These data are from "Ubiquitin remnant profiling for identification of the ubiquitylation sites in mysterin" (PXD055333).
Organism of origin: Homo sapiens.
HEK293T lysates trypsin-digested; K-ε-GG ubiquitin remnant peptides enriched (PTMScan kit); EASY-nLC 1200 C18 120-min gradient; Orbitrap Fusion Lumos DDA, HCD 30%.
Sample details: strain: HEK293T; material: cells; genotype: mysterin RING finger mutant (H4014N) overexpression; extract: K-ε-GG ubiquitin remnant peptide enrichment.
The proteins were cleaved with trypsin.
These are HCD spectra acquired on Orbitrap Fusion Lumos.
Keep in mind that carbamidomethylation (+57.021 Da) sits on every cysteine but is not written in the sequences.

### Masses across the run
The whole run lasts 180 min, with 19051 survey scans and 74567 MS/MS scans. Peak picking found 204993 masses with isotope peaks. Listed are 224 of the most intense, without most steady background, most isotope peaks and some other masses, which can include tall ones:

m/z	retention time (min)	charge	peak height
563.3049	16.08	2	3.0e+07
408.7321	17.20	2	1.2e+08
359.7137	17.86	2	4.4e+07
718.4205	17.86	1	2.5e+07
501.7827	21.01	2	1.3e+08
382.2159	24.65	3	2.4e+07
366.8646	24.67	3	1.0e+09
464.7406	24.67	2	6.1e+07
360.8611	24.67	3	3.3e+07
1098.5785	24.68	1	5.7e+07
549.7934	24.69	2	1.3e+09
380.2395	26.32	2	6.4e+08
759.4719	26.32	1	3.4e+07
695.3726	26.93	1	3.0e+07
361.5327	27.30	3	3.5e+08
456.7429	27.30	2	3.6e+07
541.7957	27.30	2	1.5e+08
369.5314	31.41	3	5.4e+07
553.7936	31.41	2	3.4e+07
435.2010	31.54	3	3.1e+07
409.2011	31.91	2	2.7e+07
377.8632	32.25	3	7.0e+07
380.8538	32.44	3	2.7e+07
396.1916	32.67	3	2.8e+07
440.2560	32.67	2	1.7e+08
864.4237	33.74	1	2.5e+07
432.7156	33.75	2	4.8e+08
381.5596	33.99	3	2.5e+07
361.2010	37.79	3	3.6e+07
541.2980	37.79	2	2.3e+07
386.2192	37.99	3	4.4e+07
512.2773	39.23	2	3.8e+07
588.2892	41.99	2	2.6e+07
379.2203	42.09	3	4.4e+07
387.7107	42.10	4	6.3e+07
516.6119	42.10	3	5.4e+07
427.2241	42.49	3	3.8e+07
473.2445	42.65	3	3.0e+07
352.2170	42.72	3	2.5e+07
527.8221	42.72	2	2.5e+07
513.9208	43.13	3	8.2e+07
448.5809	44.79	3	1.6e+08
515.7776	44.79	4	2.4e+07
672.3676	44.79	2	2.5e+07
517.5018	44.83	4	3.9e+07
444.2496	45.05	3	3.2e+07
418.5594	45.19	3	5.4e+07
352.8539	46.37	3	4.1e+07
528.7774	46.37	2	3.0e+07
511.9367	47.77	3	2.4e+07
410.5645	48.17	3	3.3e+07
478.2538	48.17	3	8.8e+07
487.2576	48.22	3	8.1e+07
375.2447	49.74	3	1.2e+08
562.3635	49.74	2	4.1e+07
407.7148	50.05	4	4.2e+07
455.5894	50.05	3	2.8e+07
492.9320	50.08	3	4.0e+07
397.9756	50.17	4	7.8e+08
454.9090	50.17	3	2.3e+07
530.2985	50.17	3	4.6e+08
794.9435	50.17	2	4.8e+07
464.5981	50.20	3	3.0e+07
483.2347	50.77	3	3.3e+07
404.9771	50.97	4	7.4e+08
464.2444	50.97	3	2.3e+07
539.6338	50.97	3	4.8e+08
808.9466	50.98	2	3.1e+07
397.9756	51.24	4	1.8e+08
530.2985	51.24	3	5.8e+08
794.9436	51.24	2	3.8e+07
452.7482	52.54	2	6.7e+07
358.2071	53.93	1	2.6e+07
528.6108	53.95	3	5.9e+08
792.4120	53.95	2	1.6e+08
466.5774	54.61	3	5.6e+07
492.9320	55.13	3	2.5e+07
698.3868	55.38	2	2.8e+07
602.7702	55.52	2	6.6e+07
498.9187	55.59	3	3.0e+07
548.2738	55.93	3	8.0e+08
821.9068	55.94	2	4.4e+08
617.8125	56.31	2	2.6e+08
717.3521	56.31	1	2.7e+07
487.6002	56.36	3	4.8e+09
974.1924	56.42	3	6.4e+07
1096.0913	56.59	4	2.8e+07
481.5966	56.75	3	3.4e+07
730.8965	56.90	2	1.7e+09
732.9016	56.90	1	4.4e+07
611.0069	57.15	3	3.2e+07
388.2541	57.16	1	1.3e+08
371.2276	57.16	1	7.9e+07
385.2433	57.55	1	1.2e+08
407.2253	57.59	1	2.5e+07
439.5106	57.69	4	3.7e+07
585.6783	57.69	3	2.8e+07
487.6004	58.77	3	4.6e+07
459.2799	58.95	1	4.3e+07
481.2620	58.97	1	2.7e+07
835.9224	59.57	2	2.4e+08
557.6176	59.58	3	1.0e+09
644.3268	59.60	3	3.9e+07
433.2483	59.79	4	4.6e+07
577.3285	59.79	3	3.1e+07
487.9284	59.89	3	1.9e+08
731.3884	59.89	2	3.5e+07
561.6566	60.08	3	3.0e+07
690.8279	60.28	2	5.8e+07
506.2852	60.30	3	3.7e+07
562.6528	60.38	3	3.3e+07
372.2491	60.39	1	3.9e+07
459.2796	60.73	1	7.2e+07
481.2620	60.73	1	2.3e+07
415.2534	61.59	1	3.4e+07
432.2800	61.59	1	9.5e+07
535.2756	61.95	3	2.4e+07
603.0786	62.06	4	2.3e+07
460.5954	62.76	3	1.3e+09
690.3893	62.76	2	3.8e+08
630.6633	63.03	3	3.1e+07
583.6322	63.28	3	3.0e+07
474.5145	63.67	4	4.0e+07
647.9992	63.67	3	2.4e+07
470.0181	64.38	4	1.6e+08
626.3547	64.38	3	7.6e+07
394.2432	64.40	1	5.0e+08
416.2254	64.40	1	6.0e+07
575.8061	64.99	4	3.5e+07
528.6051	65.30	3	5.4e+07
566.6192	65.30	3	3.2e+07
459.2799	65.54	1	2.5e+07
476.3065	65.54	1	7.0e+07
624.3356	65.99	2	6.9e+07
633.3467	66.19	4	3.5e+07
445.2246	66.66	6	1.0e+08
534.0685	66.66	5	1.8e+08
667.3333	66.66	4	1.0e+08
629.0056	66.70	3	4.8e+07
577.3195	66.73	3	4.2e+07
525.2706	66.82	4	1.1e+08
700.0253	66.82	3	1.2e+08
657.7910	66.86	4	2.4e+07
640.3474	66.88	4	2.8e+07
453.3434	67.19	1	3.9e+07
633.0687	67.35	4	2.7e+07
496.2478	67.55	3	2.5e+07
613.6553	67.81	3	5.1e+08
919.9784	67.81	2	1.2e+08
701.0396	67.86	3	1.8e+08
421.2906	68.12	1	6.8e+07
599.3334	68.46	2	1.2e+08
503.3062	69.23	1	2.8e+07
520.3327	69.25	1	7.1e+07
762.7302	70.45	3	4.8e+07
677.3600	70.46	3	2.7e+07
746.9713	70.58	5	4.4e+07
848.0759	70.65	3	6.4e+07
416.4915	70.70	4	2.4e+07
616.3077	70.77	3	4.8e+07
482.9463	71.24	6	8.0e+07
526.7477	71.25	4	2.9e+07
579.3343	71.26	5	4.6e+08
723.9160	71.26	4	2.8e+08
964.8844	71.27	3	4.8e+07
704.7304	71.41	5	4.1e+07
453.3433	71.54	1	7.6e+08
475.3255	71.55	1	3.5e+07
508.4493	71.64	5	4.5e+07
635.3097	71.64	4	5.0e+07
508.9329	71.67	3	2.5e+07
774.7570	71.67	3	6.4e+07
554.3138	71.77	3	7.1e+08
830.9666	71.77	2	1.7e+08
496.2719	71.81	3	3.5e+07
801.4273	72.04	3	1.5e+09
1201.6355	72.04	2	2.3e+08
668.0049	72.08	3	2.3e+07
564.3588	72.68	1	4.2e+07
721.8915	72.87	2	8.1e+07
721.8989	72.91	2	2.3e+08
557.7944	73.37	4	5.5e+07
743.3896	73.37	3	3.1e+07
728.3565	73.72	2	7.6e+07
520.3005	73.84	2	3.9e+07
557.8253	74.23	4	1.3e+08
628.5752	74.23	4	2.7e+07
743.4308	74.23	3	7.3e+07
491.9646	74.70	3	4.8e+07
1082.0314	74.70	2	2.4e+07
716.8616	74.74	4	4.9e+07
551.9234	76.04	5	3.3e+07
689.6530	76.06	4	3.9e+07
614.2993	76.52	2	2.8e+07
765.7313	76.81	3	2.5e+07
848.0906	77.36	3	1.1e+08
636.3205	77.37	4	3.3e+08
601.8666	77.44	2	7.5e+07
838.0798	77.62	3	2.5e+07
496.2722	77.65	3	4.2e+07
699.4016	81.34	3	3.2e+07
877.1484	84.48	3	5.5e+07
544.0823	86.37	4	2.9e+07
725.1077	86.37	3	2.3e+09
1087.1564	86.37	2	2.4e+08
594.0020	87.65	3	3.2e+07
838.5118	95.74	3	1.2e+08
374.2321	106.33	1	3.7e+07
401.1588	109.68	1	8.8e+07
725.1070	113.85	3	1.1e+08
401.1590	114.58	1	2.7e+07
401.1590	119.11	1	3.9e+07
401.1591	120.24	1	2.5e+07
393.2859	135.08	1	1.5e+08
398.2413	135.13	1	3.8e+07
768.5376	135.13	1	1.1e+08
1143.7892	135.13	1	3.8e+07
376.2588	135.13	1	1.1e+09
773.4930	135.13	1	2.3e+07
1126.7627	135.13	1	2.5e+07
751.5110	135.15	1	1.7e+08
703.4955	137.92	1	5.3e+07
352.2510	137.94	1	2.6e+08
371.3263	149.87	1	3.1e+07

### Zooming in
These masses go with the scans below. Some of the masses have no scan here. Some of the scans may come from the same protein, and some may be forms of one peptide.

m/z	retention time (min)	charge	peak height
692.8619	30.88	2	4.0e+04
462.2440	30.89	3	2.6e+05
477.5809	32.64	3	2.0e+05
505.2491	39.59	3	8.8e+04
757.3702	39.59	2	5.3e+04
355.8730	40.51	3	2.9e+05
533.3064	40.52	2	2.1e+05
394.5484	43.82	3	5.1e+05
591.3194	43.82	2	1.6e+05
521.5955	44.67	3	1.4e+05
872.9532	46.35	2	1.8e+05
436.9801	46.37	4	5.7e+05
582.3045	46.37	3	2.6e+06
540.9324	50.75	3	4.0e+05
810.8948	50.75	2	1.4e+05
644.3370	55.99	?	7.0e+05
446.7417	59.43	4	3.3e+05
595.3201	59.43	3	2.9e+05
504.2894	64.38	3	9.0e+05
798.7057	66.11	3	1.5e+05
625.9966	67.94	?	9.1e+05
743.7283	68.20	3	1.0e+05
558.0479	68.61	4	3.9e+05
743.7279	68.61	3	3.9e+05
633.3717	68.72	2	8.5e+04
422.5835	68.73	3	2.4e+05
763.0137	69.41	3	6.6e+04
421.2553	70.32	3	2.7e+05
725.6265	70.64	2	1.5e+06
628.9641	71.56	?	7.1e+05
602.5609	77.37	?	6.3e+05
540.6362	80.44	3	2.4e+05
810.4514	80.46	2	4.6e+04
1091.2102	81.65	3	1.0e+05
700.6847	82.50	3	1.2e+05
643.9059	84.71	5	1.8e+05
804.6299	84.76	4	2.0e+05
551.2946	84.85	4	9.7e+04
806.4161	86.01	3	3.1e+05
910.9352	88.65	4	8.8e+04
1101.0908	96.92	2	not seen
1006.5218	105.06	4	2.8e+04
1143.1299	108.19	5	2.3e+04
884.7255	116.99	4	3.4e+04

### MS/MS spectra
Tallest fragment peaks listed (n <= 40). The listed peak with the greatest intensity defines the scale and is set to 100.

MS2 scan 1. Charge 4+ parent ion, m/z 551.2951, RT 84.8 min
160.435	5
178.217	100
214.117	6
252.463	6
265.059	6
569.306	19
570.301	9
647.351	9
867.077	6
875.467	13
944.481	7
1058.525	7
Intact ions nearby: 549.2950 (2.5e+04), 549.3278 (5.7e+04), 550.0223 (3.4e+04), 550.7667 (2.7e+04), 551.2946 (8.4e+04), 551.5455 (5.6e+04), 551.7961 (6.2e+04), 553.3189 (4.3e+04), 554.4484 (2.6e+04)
Ion assignments: y5 = 569.306, y8 +FDI = 944.481, y9 +N = 1058.525, y10-H2O²⁺ = 570.301, int(PHVDVV) = 647.351
ID: GLDIPHVDVVVNFDIPTHSK (toss-up, 60%)
From: Probable ATP-dependent RNA helicase DDX47 (DDX47, Q9H0S4), if the peptide is right

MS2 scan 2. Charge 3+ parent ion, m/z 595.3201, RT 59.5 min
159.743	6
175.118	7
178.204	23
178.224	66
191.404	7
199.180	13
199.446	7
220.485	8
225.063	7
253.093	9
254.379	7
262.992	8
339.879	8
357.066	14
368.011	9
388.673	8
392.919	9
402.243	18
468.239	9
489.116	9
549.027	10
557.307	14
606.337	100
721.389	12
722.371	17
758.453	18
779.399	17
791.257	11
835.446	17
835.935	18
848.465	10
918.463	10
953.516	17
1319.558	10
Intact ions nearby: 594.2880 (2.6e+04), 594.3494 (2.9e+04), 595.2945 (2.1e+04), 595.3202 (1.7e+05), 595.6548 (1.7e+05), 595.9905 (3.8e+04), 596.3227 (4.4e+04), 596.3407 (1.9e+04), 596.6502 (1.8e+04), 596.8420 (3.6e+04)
Ion assignments: y1 +R = 175.118, y3 +NL = 402.243, y5 +GF = 606.337, y6 +K(gg) = 848.465, y12²⁺ = 779.399, y13²⁺ +I = 835.935, b6 = 721.389, b7 +N = 835.446, b8-H2O = 918.463, a2 = 199.180, int(DH) = 253.093
ID: LIDHLENTK(gg)GFNLR (near certain, 99%)
From: Probable ATP-dependent RNA helicase DDX47 (DDX47, Q9H0S4)

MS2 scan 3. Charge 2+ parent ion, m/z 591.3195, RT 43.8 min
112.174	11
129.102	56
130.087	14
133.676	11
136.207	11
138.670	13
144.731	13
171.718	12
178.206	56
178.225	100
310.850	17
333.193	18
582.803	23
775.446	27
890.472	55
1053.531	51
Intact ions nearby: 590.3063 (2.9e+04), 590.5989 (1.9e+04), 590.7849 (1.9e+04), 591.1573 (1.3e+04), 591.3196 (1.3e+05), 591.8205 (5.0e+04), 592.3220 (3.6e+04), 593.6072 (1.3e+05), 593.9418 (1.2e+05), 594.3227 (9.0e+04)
Ion assignments: y2 +WK = 333.193, y5 +LSK(gg) = 775.446, y6 +D = 890.472, y7 +Y = 1053.531, y1-H2O = 129.102, y1-NH3 = 130.087, prec-NH3²⁺ = 582.803
ID: KYDLSK(gg)WK (near certain, 99%)
From: Unconventional myosin-VI (MYO6, Q9UM54)

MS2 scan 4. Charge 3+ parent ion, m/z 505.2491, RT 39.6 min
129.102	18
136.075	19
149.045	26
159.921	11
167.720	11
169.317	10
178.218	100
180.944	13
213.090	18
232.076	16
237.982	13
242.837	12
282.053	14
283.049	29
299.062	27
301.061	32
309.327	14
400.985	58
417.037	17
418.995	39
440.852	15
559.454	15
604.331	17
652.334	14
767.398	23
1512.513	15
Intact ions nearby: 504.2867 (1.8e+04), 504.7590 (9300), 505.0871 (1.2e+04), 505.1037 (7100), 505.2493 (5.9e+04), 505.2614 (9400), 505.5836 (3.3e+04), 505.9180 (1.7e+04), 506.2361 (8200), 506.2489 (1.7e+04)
Ion assignments: y5 = 604.331, y6 +Y = 767.398, b2 +CA = 232.076, y1-H2O = 129.102, Y immonium = 136.075
ID: CAVSSK(gg)YQTVEK (very likely, 90%)
From: Probable ATP-dependent RNA helicase DDX47 (DDX47, Q9H0S4)

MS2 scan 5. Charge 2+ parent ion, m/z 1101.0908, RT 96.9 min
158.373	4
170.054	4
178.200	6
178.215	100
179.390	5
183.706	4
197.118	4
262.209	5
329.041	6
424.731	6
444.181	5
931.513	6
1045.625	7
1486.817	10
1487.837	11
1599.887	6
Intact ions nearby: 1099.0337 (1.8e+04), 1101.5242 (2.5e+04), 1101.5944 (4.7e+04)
Ion assignments: y8 = 931.513, y12 = 1486.817, y13 +L = 1599.887
ID: SGGTEGLLAEK(gg)LEALITQTR (toss-up, 60%)
From: Signal recognition particle subunit SRP68 (SRP68, Q9UHB9), if the peptide is right

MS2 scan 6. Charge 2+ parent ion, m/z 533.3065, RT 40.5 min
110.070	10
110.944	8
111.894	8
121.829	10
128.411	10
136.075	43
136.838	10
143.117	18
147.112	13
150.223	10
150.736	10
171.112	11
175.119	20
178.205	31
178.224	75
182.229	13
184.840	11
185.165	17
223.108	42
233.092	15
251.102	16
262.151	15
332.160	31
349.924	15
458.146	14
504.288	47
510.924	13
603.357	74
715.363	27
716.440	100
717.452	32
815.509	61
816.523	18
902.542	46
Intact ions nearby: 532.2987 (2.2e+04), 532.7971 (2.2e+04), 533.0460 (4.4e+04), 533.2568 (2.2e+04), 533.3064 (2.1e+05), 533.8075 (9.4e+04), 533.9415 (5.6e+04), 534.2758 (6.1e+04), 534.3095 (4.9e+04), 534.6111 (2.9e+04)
Ion assignments: y1 +R = 175.119, y2 +S = 262.151, y3 +K(gg) = 504.288, y4 +V = 603.357, y5 +I = 716.440, y6 +V = 815.509, y7 +S = 902.542, b2 +YS = 251.102, b2-H2O = 233.092, b3-H2O = 332.160, a2 = 223.108, Y immonium = 136.075
ID: YSVIVK(gg)SR (near certain, 99%)
From: Glutamate--cysteine ligase regulatory subunit (GCLM, P48507)

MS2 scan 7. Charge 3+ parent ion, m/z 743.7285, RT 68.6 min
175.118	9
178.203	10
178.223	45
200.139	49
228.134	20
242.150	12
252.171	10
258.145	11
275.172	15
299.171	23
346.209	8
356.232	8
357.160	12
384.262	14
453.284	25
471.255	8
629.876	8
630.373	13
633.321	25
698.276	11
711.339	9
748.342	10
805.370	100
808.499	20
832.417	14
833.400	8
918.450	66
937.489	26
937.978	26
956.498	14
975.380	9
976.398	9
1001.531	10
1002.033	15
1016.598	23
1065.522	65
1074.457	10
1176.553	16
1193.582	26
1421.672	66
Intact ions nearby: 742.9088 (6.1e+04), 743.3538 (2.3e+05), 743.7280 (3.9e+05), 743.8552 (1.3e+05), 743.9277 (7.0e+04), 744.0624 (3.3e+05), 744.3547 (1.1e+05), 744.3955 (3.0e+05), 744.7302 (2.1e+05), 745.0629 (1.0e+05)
Ion assignments: y1 +R = 175.118, y5 = 633.321, y6 +D = 748.342, y7 +G = 805.370, y8 +L = 918.450, y9 +F = 1065.522, y10 +Q = 1193.582, y12 +PM = 1421.672, y12²⁺ = 711.339, y13²⁺ +K(gg) = 832.417, y15²⁺ +PI = 937.489, y16²⁺ +K = 1001.531, b2 +NL = 228.134, b3 +K = 356.232, b4 +P = 453.284, b6 +IK(gg) = 808.499, y10-NH3 = 1176.553, b5-NH3²⁺ = 275.172, a2 = 200.139, int(PMQ) = 357.160, y16²⁺ iso1 = 1002.033
ID: NLKPIK(gg)PMQFLGDEETVR (near certain, 99%)
From: Phosphoglycerate mutase 1 (PGAM1, P18669)

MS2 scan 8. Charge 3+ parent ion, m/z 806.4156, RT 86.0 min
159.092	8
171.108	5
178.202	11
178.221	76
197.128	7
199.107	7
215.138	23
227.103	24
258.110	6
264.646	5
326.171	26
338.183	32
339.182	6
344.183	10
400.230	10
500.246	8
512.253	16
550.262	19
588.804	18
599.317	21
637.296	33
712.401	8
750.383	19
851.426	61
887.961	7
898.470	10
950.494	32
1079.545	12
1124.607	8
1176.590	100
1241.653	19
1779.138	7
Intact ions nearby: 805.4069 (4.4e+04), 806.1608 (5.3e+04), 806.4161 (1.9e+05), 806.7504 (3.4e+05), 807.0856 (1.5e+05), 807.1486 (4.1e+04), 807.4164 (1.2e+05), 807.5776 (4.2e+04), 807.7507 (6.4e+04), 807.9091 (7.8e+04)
Ion assignments: y2 +YR = 338.183, y4 +PD = 550.262, y5 +S = 637.296, y6 +L = 750.383, y7 +T = 851.426, y8 +V = 950.494, y9 +E = 1079.545, y10 +P = 1176.590, y10²⁺ = 588.804, y14²⁺ = 887.961, b3 +ELT = 344.183, b9 = 1241.653, b3-H2O = 326.171, b4-H2O = 512.253, a2 = 215.138, int(VP) = 197.128, int(PE-CO) = 199.107, int(PE) = 227.103, int(QE) = 258.110, int(K(gg)QE) = 500.246, int(K(gg)QEV) = 599.317, W immonium = 159.092
ID: ELTWLK(gg)QEVPEVTLSPDYR (near certain, 99%)
From: Puratrophin-1 (PLEKHG4, Q58EX7)

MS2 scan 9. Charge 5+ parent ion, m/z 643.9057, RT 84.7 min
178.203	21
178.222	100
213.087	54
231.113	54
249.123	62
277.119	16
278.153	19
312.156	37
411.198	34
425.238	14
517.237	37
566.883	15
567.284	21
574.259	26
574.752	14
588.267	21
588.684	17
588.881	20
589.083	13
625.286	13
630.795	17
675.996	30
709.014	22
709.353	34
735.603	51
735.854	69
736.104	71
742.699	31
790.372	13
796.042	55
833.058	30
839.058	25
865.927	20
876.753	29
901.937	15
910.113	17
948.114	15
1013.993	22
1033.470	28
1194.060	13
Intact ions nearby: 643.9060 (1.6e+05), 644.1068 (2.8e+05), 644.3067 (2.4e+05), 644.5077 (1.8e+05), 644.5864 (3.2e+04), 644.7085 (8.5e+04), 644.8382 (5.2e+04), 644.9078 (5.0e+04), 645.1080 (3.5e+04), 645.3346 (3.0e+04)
Ion assignments: y2 +MK = 278.153, y6²⁺ = 411.198, y8 +PD = 1033.470, y8²⁺ = 517.237, y9²⁺ +N = 574.259, y10²⁺ +I = 630.795, y13²⁺ +VEK(gg) = 865.927, y16³⁺ +SHA = 675.996, y17³⁺ +V = 709.014, y18³⁺ +T = 742.699, y19³⁺ +C = 796.042, y20³⁺ +E = 839.058, y21³⁺ +L = 876.753, y23³⁺ +DV = 948.114, y24⁵⁺ +P = 588.684, b2 +EF = 277.119, b5 +PDV = 588.267, a2 = 249.123, int(PD) = 213.087, int(PDV) = 312.156, int(PDVL) = 425.238, y24⁵⁺ iso1 = 588.881, y24⁵⁺ iso2 = 589.083, y17³⁺ iso1 = 709.353
ID: EFPDVLECTVSHAVEK(gg)INPDEREEMK (near certain, 99%)
From: Glutamate--cysteine ligase regulatory subunit (GCLM, P48507)

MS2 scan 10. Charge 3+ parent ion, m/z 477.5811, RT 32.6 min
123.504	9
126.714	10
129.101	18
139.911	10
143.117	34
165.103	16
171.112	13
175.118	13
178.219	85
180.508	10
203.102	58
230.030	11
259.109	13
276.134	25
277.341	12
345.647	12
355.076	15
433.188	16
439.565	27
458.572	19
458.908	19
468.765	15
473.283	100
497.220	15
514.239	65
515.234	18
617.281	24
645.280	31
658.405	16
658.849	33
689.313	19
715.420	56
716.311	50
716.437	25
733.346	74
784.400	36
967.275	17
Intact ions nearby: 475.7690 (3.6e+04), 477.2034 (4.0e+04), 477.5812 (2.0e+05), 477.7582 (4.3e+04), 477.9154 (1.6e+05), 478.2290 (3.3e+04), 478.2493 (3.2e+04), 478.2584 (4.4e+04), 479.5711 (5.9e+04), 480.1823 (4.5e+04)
Ion assignments: y1 +R = 175.118, y4 +GLQ = 473.283, y5 +K(gg) = 715.420, b4 = 514.239, b5 +M = 645.280, b6 +A = 716.311, a5 = 617.281
ID: RNENMAK(gg)GLQR (near certain, 99%)
From: Signal recognition particle subunit SRP68 (SRP68, Q9UHB9)

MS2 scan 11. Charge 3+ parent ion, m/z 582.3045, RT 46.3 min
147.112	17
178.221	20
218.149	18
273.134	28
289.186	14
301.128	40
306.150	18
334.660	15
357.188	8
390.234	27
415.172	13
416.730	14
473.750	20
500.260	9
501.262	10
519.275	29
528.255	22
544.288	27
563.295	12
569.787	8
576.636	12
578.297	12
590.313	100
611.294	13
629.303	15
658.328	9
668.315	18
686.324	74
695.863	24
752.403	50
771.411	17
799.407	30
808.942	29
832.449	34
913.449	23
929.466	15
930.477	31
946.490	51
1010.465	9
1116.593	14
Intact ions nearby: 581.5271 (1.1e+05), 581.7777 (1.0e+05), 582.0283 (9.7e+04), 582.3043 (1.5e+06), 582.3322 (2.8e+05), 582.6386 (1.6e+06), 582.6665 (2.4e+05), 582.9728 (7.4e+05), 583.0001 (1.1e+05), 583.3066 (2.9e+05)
Ion assignments: y1 +K = 147.112, y2 +A = 218.149, y3 +A = 289.186, y4 +T = 390.234, y5 +E = 519.275, y6 +A = 590.313, y7 +K(gg) = 832.449, y7²⁺ = 416.730, y8 +N = 946.490, y8²⁺ = 473.750, y10 +GL = 1116.593, b2 +HY = 301.128, b4 +GG = 415.172, b5 +L = 528.255, b6 +T = 629.303, b7 +G = 686.324, b8 +L = 799.407, b9 +N = 913.449, b10²⁺ +K(gg) = 578.297, y5-H2O = 501.262, y8-NH3 = 929.466, b6-H2O = 611.294, b6-H2O²⁺ = 306.150, b7-H2O = 668.315, b7-H2O²⁺ = 334.660, b10-NH3²⁺ = 569.787, a2 = 273.134, a5 = 500.260, a7 = 658.328, a8 = 771.411, int(NK(gg)) = 357.188
ID: HYGGLTGLNK(gg)AETAAK (near certain, 99%)
From: Phosphoglycerate mutase 1 (PGAM1, P18669) (or a close relative)

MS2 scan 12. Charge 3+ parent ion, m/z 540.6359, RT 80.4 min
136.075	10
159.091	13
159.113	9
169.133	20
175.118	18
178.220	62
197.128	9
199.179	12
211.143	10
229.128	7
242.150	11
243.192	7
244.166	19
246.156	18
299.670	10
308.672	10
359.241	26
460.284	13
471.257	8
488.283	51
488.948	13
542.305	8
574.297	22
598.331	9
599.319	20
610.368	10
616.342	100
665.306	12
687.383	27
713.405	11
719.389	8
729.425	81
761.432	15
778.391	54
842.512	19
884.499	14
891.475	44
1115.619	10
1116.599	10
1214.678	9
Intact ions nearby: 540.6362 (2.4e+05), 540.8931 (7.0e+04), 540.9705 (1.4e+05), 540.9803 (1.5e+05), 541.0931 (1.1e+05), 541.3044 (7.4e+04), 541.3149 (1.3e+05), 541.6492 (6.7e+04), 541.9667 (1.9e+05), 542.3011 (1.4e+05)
Ion assignments: y1 +R = 175.118, y2 +A = 246.156, y3 +L = 359.241, y4 +E = 488.283, y5 +Q = 616.342, y5²⁺ = 308.672, y6 +L = 729.425, y7 +L = 842.512, b5 = 665.306, b6 +L = 778.391, b7 +L = 891.475, y2-NH3 = 229.128, y4-NH3 = 471.257, y5-H2O = 598.331, y5-NH3 = 599.319, y5-H2O²⁺ = 299.670, int(LQ) = 242.150, Y immonium = 136.075
ID: MGK(gg)YALLLQELAR (near certain, 99%)
From: Puratrophin-1 (PLEKHG4, Q58EX7)

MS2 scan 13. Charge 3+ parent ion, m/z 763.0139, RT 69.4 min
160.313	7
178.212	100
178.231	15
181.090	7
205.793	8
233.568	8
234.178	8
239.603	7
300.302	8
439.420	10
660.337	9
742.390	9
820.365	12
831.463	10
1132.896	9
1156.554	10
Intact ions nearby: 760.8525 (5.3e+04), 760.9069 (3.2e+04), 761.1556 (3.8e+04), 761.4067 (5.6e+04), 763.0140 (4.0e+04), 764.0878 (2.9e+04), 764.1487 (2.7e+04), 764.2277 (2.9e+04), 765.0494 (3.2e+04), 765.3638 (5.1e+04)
Ion assignments: y6 = 660.337, y7 +C = 820.365
ID: SFK(gg)MADLGLTECCGNSNLR (toss-up, 60%)
From: Puratrophin-1 (PLEKHG4, Q58EX7), if the peptide is right

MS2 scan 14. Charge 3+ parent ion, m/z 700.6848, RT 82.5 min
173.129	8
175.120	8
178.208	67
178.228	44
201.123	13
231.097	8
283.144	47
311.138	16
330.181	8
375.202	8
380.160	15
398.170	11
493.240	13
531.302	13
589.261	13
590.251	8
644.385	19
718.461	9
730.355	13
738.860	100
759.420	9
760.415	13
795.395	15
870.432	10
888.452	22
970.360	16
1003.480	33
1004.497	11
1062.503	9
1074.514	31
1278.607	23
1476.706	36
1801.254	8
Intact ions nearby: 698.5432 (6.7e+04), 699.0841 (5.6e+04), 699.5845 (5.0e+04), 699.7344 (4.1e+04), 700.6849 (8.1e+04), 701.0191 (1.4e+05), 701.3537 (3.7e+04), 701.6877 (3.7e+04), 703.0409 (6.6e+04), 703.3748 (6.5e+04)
Ion assignments: y1 +R = 175.120, y3 +NK(gg) = 531.302, y4 +I = 644.385, y5 +D = 759.420, y6 +E = 888.452, y7 +D = 1003.480, y8 +A = 1074.514, y10 +GF = 1278.607, y12 +PT = 1476.706, y12²⁺ = 738.860, y13²⁺ +I = 795.395, b2 +YF = 311.138, b3 +S = 398.170, y6-H2O = 870.432, y12-NH3²⁺ = 730.355, b3-H2O = 380.160, b4-H2O = 493.240, a2 = 283.144, int(SL-CO) = 173.129, int(SL) = 201.123, int(PTGFAD) = 589.261
ID: YFSLIPTGFADEDINK(gg)R (near certain, 99%)
From: Ethanolamine kinase 1 (ETNK1, Q9HBU6)

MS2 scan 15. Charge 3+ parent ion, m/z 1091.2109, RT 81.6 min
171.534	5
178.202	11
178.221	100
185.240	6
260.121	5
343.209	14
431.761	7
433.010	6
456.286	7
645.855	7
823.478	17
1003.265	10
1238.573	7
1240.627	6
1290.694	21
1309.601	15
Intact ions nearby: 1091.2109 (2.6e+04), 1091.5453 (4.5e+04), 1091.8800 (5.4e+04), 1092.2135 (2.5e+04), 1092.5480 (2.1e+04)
Ion assignments: y3 +PAR = 343.209, y4 +I = 456.286, y8 = 823.478, y12 = 1290.694, y12²⁺ = 645.855, b10 = 1238.573, b11 +A = 1309.601
ID: APK(gg)SVTDYDFAPFLNNSPQQNPAAQIPAR (toss-up, 60%)
From: Unconventional myosin-VI (MYO6, Q9UM54), if the peptide is right

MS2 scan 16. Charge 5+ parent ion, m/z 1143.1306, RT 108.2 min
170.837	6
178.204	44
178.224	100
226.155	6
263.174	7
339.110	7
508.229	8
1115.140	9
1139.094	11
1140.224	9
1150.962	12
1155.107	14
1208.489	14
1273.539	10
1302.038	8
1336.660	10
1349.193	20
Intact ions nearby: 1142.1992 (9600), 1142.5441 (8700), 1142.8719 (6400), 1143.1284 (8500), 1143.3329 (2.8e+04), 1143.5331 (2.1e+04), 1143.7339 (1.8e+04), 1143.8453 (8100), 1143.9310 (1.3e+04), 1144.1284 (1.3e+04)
Ion assignments: nothing assigned
ID: none found

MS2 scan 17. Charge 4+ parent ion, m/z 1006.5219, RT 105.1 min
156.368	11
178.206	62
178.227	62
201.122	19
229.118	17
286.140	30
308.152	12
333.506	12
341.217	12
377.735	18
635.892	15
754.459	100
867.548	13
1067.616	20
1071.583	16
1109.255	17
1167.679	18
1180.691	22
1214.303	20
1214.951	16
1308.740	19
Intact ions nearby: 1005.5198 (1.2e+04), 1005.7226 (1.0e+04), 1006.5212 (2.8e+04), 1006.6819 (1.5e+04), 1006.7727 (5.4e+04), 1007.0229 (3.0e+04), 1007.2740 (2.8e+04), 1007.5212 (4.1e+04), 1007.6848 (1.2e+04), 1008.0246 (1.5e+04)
Ion assignments: y7 = 754.459, y7²⁺ = 377.735, y8 +I = 867.548, y10 +EA = 1067.616, y11 +I = 1180.691, y12 +Q = 1308.740, y20²⁺ = 1167.679, b2 +DL = 229.118, b3 +G = 286.140, a2 = 201.122
ID: DLGVTDVLCEACDQLGWTKPTK(gg)IQIEAIPLALQGR (long shot, 35%) / DLGVTDVLCEACDQLGWTK(gg)PTKIQIEAIPLALQGR (long shot, 20%)
Localization is not certain.
From: Probable ATP-dependent RNA helicase DDX47 (DDX47, Q9H0S4), if the peptide is right

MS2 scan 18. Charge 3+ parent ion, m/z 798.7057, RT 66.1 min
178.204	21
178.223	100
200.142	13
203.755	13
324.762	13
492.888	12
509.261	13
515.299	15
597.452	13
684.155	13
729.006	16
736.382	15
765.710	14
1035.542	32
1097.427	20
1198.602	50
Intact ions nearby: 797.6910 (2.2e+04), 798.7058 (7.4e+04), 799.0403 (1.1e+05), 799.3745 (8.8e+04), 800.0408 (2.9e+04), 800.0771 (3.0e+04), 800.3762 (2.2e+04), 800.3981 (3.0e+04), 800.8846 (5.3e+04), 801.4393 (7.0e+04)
Ion assignments: y5 = 509.261, y7 +NL = 736.382, y9 +GK(gg) = 1035.542, y10 +Y = 1198.602, b9 = 1097.427
ID: YPNNSMFNEVYGK(gg)NLTSSSK (very likely, 90%)
From: Nonsense-mediated mRNA decay factor SMG7 (SMG7, Q92540)

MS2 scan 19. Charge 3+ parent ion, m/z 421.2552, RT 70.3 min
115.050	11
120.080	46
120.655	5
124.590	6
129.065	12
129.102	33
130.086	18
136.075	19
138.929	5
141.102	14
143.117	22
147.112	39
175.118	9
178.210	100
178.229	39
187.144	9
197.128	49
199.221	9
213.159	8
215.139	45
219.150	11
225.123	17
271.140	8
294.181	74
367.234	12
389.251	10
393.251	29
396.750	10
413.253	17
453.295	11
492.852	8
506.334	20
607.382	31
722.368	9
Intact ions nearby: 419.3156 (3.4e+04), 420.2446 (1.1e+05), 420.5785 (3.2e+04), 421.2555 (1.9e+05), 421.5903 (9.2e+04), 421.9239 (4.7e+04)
Ion assignments: y1 +K = 147.112, y2 +F = 294.181, y3 +V = 393.251, y3²⁺ = 197.128, y4 +L = 506.334, y5 +T = 607.382, y1-H2O = 129.102, y1-NH3 = 130.086, b2-H2O = 225.123, a2 = 215.139, int(LV) = 213.159, int(GLK(gg)) = 413.253, F immonium = 120.080
ID: EIGLK(gg)TLVFK (near certain, 99%)
From: Signal recognition particle subunit SRP68 (SRP68, Q9UHB9)

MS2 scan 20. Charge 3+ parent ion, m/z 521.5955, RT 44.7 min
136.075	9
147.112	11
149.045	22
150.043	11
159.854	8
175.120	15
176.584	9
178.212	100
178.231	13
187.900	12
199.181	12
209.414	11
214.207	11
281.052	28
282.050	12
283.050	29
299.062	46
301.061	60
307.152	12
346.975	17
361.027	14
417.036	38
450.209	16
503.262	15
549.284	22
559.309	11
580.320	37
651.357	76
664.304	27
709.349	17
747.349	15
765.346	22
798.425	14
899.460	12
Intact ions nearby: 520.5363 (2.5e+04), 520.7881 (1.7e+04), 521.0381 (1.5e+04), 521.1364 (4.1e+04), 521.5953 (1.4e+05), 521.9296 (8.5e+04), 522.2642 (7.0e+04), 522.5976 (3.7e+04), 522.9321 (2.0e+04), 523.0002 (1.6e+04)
Ion assignments: y1 +R = 175.120, y3 +YK(gg) = 580.320, y4 +A = 651.357, y5 +F = 798.425, b5 = 450.209, b7 +VD = 664.304, b8 +T = 765.346, b8-H2O = 747.349, Y immonium = 136.075
ID: HGPTGVDTFAYK(gg)R (near certain, 99%)
From: Puratrophin-1 (PLEKHG4, Q58EX7)

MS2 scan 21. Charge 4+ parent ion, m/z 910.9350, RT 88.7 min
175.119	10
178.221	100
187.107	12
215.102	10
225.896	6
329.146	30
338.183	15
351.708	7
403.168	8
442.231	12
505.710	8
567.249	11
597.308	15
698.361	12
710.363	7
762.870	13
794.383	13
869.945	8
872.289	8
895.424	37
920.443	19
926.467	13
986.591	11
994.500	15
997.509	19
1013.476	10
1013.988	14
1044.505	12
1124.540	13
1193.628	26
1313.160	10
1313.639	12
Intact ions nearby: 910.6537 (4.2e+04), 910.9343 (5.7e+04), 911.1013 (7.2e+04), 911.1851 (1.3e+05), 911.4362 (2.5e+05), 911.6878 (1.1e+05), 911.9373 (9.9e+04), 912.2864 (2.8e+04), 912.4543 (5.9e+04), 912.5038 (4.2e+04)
Ion assignments: y1 +R = 175.119, y6 = 698.361, y8 +DI = 926.467, y9 +A = 997.509, y11 +PV = 1193.628, y11²⁺ = 597.308, y14²⁺ +SDE = 762.870, y17²⁺ +SLD = 920.443, y18²⁺ +W = 1013.476, b2 +DV = 215.102, b3 +N = 329.146, b4 +L = 442.231, a2 = 187.107, int(HTV) = 338.183
ID: DVNLASCAADGSVK(gg)LWSLDSDEPVADIEGHTVR (very likely, 90%)
From: U4/U6 small nuclear ribonucleoprotein Prp4 (PRPF4, O43172)

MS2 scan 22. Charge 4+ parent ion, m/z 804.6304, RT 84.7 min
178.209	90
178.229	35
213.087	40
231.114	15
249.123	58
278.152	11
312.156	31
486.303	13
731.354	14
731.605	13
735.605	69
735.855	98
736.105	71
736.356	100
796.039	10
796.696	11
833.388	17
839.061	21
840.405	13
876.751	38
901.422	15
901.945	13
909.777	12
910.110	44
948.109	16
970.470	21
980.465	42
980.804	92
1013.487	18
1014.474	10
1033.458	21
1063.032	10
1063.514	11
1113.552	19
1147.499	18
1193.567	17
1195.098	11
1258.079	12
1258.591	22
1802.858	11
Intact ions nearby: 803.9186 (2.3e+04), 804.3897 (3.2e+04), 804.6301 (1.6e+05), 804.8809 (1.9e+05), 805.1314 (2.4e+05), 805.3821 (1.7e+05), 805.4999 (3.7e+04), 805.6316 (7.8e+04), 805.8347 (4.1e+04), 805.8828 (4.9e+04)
Same neutral mass as scan 9, in a different charge state and at about the same time. Shared peaks include scan 9's y2, y8, y19³⁺, y20³⁺, y21³⁺ and y23³⁺.
Ion assignments: y2 +MK = 278.152, y8 = 1033.458, y9 +N = 1147.499, y16²⁺ = 1013.487, y17²⁺ +V = 1063.032, y18²⁺ +T = 1113.552, y19²⁺ +C = 1193.567, y19³⁺ = 796.039, y20²⁺ +E = 1258.079, y20³⁺ = 839.061, y21³⁺ +L = 876.751, y22³⁺ +V = 909.777, y23³⁺ +D = 948.109, y24³⁺ +P = 980.465, y24⁴⁺ = 735.605, a2 = 249.123, int(PDV) = 312.156, y24⁴⁺ iso1 = 735.855, y24⁴⁺ iso2 = 736.105, y24⁴⁺ iso3 = 736.356, y24³⁺ iso1 = 980.804, y20²⁺ iso1 = 1258.591
ID: EFPDVLECTVSHAVEK(gg)INPDEREEMK (very likely, 90%)
From: Glutamate--cysteine ligase regulatory subunit (GCLM, P48507)

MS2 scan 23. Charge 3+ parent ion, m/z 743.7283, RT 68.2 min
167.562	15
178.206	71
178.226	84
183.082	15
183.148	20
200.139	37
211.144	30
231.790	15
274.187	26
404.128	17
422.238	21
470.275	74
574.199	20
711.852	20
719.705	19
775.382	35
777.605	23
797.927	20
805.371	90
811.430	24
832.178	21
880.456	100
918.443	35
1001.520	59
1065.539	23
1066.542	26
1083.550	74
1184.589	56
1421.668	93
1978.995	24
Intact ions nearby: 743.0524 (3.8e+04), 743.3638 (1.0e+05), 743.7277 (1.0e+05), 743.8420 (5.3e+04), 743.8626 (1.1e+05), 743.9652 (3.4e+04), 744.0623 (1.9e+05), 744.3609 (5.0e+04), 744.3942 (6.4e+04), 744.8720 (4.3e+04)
Same precursor as scan 7 and at about the same time. A modification may sit on another residue here, which would move the fragments between the two sites. The peaks in common include that scan's y7, y8, y9, y12 and y16²⁺.
Ion assignments: y2 +VR = 274.187, y7 = 805.371, y8 +L = 918.443, y9 +F = 1065.539, y12 +PMQ = 1421.668, y13²⁺ +K = 775.382, y15²⁺ +PI = 880.456, y16²⁺ +K(gg) = 1001.520, b3 +NLK(gg) = 470.275, a2 = 200.139, int(PI-CO) = 183.148, int(PI) = 211.144, y9 iso1 = 1066.542
ID: NLK(gg)PIKPMQFLGDEETVR (very likely, 90%)
From: Phosphoglycerate mutase 1 (PGAM1, P18669)

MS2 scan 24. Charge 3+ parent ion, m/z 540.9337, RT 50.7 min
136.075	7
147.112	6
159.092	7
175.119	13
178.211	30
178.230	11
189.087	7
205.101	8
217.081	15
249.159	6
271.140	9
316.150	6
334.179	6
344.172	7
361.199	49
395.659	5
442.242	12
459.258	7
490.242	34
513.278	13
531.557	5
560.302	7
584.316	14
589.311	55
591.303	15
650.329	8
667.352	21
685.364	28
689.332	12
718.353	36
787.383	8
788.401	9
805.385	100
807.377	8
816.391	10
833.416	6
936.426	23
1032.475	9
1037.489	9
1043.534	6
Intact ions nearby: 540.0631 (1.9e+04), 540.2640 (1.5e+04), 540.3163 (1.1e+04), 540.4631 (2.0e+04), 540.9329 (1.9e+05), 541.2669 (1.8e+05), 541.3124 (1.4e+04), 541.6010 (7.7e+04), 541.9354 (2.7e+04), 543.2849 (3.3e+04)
Ion assignments: y1 +R = 175.119, y2 +W = 361.199, y3 +E = 490.242, y4 +V = 589.311, y5 +E = 718.353, y6 +S = 805.385, y7 +M = 936.426, b3 +AK(gg)Q = 442.242, b4 +A = 513.278, b5 +A = 584.316, b6 +T = 685.364, b9 +MSE = 1032.475, y2-NH3 = 344.172, b6-H2O = 667.352, b6-H2O²⁺ = 334.179, int(SE-CO) = 189.087, int(SE) = 217.081, int(QAA) = 271.140, int(SEV) = 316.150, W immonium = 159.092
ID: AK(gg)QAATMSEVEWR (near certain, 99%)
From: Signal recognition particle subunit SRP68 (SRP68, Q9UHB9)

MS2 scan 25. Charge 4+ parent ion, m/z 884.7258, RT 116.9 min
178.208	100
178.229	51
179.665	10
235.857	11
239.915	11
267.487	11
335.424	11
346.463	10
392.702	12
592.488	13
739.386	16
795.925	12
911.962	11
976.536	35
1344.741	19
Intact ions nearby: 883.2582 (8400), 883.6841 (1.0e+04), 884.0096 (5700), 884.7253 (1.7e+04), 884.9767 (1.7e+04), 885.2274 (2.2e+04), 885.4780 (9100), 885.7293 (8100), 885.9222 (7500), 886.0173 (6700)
Ion assignments: y8 = 976.536, y12 = 1344.741, b13²⁺ = 739.386, b14²⁺ +I = 795.925
ID: GIVK(gg)HLEGLSEEAIMELNLPTGIPIVYELDK as its M+1 isotope (toss-up, 60%)
From: Phosphoglycerate mutase 1 (PGAM1, P18669), if the peptide is right

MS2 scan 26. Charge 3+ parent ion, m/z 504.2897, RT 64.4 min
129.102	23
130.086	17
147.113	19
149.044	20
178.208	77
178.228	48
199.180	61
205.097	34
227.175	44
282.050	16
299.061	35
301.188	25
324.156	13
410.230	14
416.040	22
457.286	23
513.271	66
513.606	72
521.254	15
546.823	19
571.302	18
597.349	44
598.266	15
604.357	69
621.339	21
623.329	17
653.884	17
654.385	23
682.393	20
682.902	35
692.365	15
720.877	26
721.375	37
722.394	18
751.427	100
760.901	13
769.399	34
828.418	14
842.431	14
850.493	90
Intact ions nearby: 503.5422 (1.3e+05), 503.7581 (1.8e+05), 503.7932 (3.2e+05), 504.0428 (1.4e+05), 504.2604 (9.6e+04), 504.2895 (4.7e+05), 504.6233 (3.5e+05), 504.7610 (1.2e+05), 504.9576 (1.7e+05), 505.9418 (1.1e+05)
Ion assignments: y1 +K = 147.113, y3 +PG = 301.188, y4 +R = 457.286, y5 +F = 604.357, y6 +F = 751.427, y7 +V = 850.493, y8²⁺ +K(gg) = 546.823, y9²⁺ +T = 597.349, y10²⁺ +L = 653.884, y11²⁺ +G = 682.393, b2 +FG = 205.097, y1-H2O = 129.102, y1-NH3 = 130.086, y10²⁺ iso1 = 654.385
ID: FGLTK(gg)VFFRPGK (near certain, 99%)
From: Unconventional myosin-VI (MYO6, Q9UM54)

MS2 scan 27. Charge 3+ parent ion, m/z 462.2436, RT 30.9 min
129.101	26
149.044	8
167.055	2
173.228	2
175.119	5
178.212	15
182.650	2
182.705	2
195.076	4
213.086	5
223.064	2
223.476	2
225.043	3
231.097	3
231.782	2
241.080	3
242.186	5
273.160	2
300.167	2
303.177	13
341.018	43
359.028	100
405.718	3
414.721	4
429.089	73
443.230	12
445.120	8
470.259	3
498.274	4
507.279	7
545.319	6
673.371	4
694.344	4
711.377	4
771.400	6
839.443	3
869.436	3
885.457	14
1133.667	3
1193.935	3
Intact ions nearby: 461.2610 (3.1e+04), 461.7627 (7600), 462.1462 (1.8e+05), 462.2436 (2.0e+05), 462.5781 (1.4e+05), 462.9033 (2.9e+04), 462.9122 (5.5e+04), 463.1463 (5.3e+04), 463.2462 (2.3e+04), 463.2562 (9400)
Ion assignments: y1 +R = 175.119, y2 +Q = 303.177, y3 +K(gg) = 545.319, y3²⁺ = 273.160, y4 +Q = 673.371, y6 +PD = 885.457, y6²⁺ = 443.230, y7²⁺ +K = 507.279, y7-H2O²⁺ = 498.274, b2-H2O = 241.080, b6-H2O = 694.344, a2 = 231.097
ID: EELKPDQK(gg)QR (near certain, 99%)
From: Signal recognition particle subunit SRP68 (SRP68, Q9UHB9)

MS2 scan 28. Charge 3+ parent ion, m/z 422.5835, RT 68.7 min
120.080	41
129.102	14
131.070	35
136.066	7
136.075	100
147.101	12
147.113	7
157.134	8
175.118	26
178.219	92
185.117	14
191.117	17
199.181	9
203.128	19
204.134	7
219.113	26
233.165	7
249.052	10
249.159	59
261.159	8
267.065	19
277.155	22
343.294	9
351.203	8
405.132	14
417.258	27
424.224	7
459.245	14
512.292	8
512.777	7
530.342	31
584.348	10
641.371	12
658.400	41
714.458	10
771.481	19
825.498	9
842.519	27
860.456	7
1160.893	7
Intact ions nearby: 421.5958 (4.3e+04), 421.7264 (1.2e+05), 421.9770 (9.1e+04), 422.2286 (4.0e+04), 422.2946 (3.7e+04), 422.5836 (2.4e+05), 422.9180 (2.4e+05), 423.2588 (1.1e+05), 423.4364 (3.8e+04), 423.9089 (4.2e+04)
Ion assignments: y1 +R = 175.118, y2 +K(gg) = 417.258, y3 +L = 530.342, y4 +Q = 658.400, y5 +L = 771.481, y6 +A = 842.519, b2 +YL = 277.155, b3 +F = 424.224, y4-NH3 = 641.371, y6-NH3 = 825.498, a2 = 249.159, int(FA-CO) = 191.117, int(FA) = 219.113, int(LF-CO) = 233.165, int(LF) = 261.159, F immonium = 120.080, Y immonium = 136.075
ID: YLFALQLK(gg)R (near certain, 99%)
From: FERM, ARHGEF and pleckstrin domain-containing protein 2 (FARP2, O94887)

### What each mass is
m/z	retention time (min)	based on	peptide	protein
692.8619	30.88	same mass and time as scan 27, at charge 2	EELKPDQK(gg)QR	SRP68
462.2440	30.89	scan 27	EELKPDQK(gg)QR	SRP68
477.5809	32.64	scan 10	RNENMAK(gg)GLQR	SRP68
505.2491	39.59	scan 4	CAVSSK(gg)YQTVEK	DDX47
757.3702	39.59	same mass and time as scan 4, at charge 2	CAVSSK(gg)YQTVEK	DDX47
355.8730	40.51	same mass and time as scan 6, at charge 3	YSVIVK(gg)SR	GCLM
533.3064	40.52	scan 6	YSVIVK(gg)SR	GCLM
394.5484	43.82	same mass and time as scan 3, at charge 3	KYDLSK(gg)WK	MYO6
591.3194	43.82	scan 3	KYDLSK(gg)WK	MYO6
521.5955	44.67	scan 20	HGPTGVDTFAYK(gg)R	PLEKHG4
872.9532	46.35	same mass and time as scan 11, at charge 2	HYGGLTGLNK(gg)AETAAK	PGAM1 (or a close relative)
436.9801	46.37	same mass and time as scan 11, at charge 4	HYGGLTGLNK(gg)AETAAK	PGAM1 (or a close relative)
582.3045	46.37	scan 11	HYGGLTGLNK(gg)AETAAK	PGAM1 (or a close relative)
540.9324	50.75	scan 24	AK(gg)QAATMSEVEWR	SRP68
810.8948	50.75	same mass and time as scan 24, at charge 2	AK(gg)QAATMSEVEWR	SRP68
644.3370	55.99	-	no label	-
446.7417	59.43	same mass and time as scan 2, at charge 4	LIDHLENTK(gg)GFNLR	DDX47
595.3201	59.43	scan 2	LIDHLENTK(gg)GFNLR	DDX47
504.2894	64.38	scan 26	FGLTK(gg)VFFRPGK	MYO6
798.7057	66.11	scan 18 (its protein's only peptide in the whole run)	YPNNSMFNEVYGK(gg)NLTSSSK	SMG7 (rests on one peptide)
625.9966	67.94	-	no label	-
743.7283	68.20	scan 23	NLK(gg)PIKPMQFLGDEETVR	PGAM1
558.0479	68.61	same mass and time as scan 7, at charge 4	NLKPIK(gg)PMQFLGDEETVR	PGAM1
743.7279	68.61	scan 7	NLKPIK(gg)PMQFLGDEETVR	PGAM1
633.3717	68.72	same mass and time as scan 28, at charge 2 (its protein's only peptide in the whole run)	YLFALQLK(gg)R	FARP2 (rests on one peptide)
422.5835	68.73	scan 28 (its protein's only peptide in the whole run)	YLFALQLK(gg)R	FARP2 (rests on one peptide)
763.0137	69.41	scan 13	SFK(gg)MADLGLTECCGNSNLR (uncertain)	PLEKHG4, if the peptide is right
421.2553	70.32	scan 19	EIGLK(gg)TLVFK	SRP68
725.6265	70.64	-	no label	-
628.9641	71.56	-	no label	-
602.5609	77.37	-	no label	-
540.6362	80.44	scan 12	MGK(gg)YALLLQELAR	PLEKHG4
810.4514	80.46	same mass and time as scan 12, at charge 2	MGK(gg)YALLLQELAR	PLEKHG4
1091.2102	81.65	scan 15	APK(gg)SVTDYDFAPFLNNSPQQNPAAQIPAR (uncertain)	MYO6, if the peptide is right
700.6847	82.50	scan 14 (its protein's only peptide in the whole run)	YFSLIPTGFADEDINK(gg)R	ETNK1 (rests on one peptide)
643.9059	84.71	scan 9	EFPDVLECTVSHAVEK(gg)INPDEREEMK	GCLM
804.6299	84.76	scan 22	EFPDVLECTVSHAVEK(gg)INPDEREEMK	GCLM
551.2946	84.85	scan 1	GLDIPHVDVVVNFDIPTHSK (uncertain)	DDX47, if the peptide is right
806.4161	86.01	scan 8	ELTWLK(gg)QEVPEVTLSPDYR	PLEKHG4
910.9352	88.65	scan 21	DVNLASCAADGSVK(gg)LWSLDSDEPVADIEGHTVR	PRPF4
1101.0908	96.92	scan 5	SGGTEGLLAEK(gg)LEALITQTR (uncertain)	SRP68, if the peptide is right
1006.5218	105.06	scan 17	DLGVTDVLCEACDQLGWTKPTK(gg)IQIEAIPLALQGR (only a guess)	DDX47, if the peptide is right
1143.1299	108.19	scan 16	no label	-
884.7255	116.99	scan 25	GIVK(gg)HLEGLSEEAIMELNLPTGIPIVYELDK as its M+1 isotope (uncertain)	PGAM1, if the peptide is right

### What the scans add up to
- Scans 2 and 4: 2 peptides of Probable ATP-dependent RNA helicase DDX47 (DDX47, Q9H0S4). These scans cover residues 153-166 and 226-237 of its 455 residues. Scans 1 and 17 may belong here too.
- Scans 3 and 26: 2 peptides of Unconventional myosin-VI (MYO6, Q9UM54). These scans cover residues 751-762 and 1083-1090 of its 1294 residues. Scan 15 may belong here too.
- Scans 6, 9 and 22: 2 peptides of Glutamate--cysteine ligase regulatory subunit (GCLM, P48507). These scans cover residues 65-90 and 250-257 of its 274 residues.
- Scans 7, 11 and 23: 2 peptides of Phosphoglycerate mutase 1 (PGAM1, P18669). These scans cover residues 91-106 and 223-240 of its 254 residues. 1 of the peptides could also come from a close relative. Scan 25 may belong here too.
- Scans 8, 12 and 20: 3 peptides of Puratrophin-1 (PLEKHG4, Q58EX7). These scans cover residues 400-418, 867-879 and 960-972 of its 1191 residues. Scan 13 may belong here too.
- Scans 10, 19, 24 and 27: 4 peptides of Signal recognition particle subunit SRP68 (SRP68, Q9UHB9). These scans cover residues 287-299, 353-362, 394-404 and 453-462 of its 627 residues. Scan 5 may belong here too.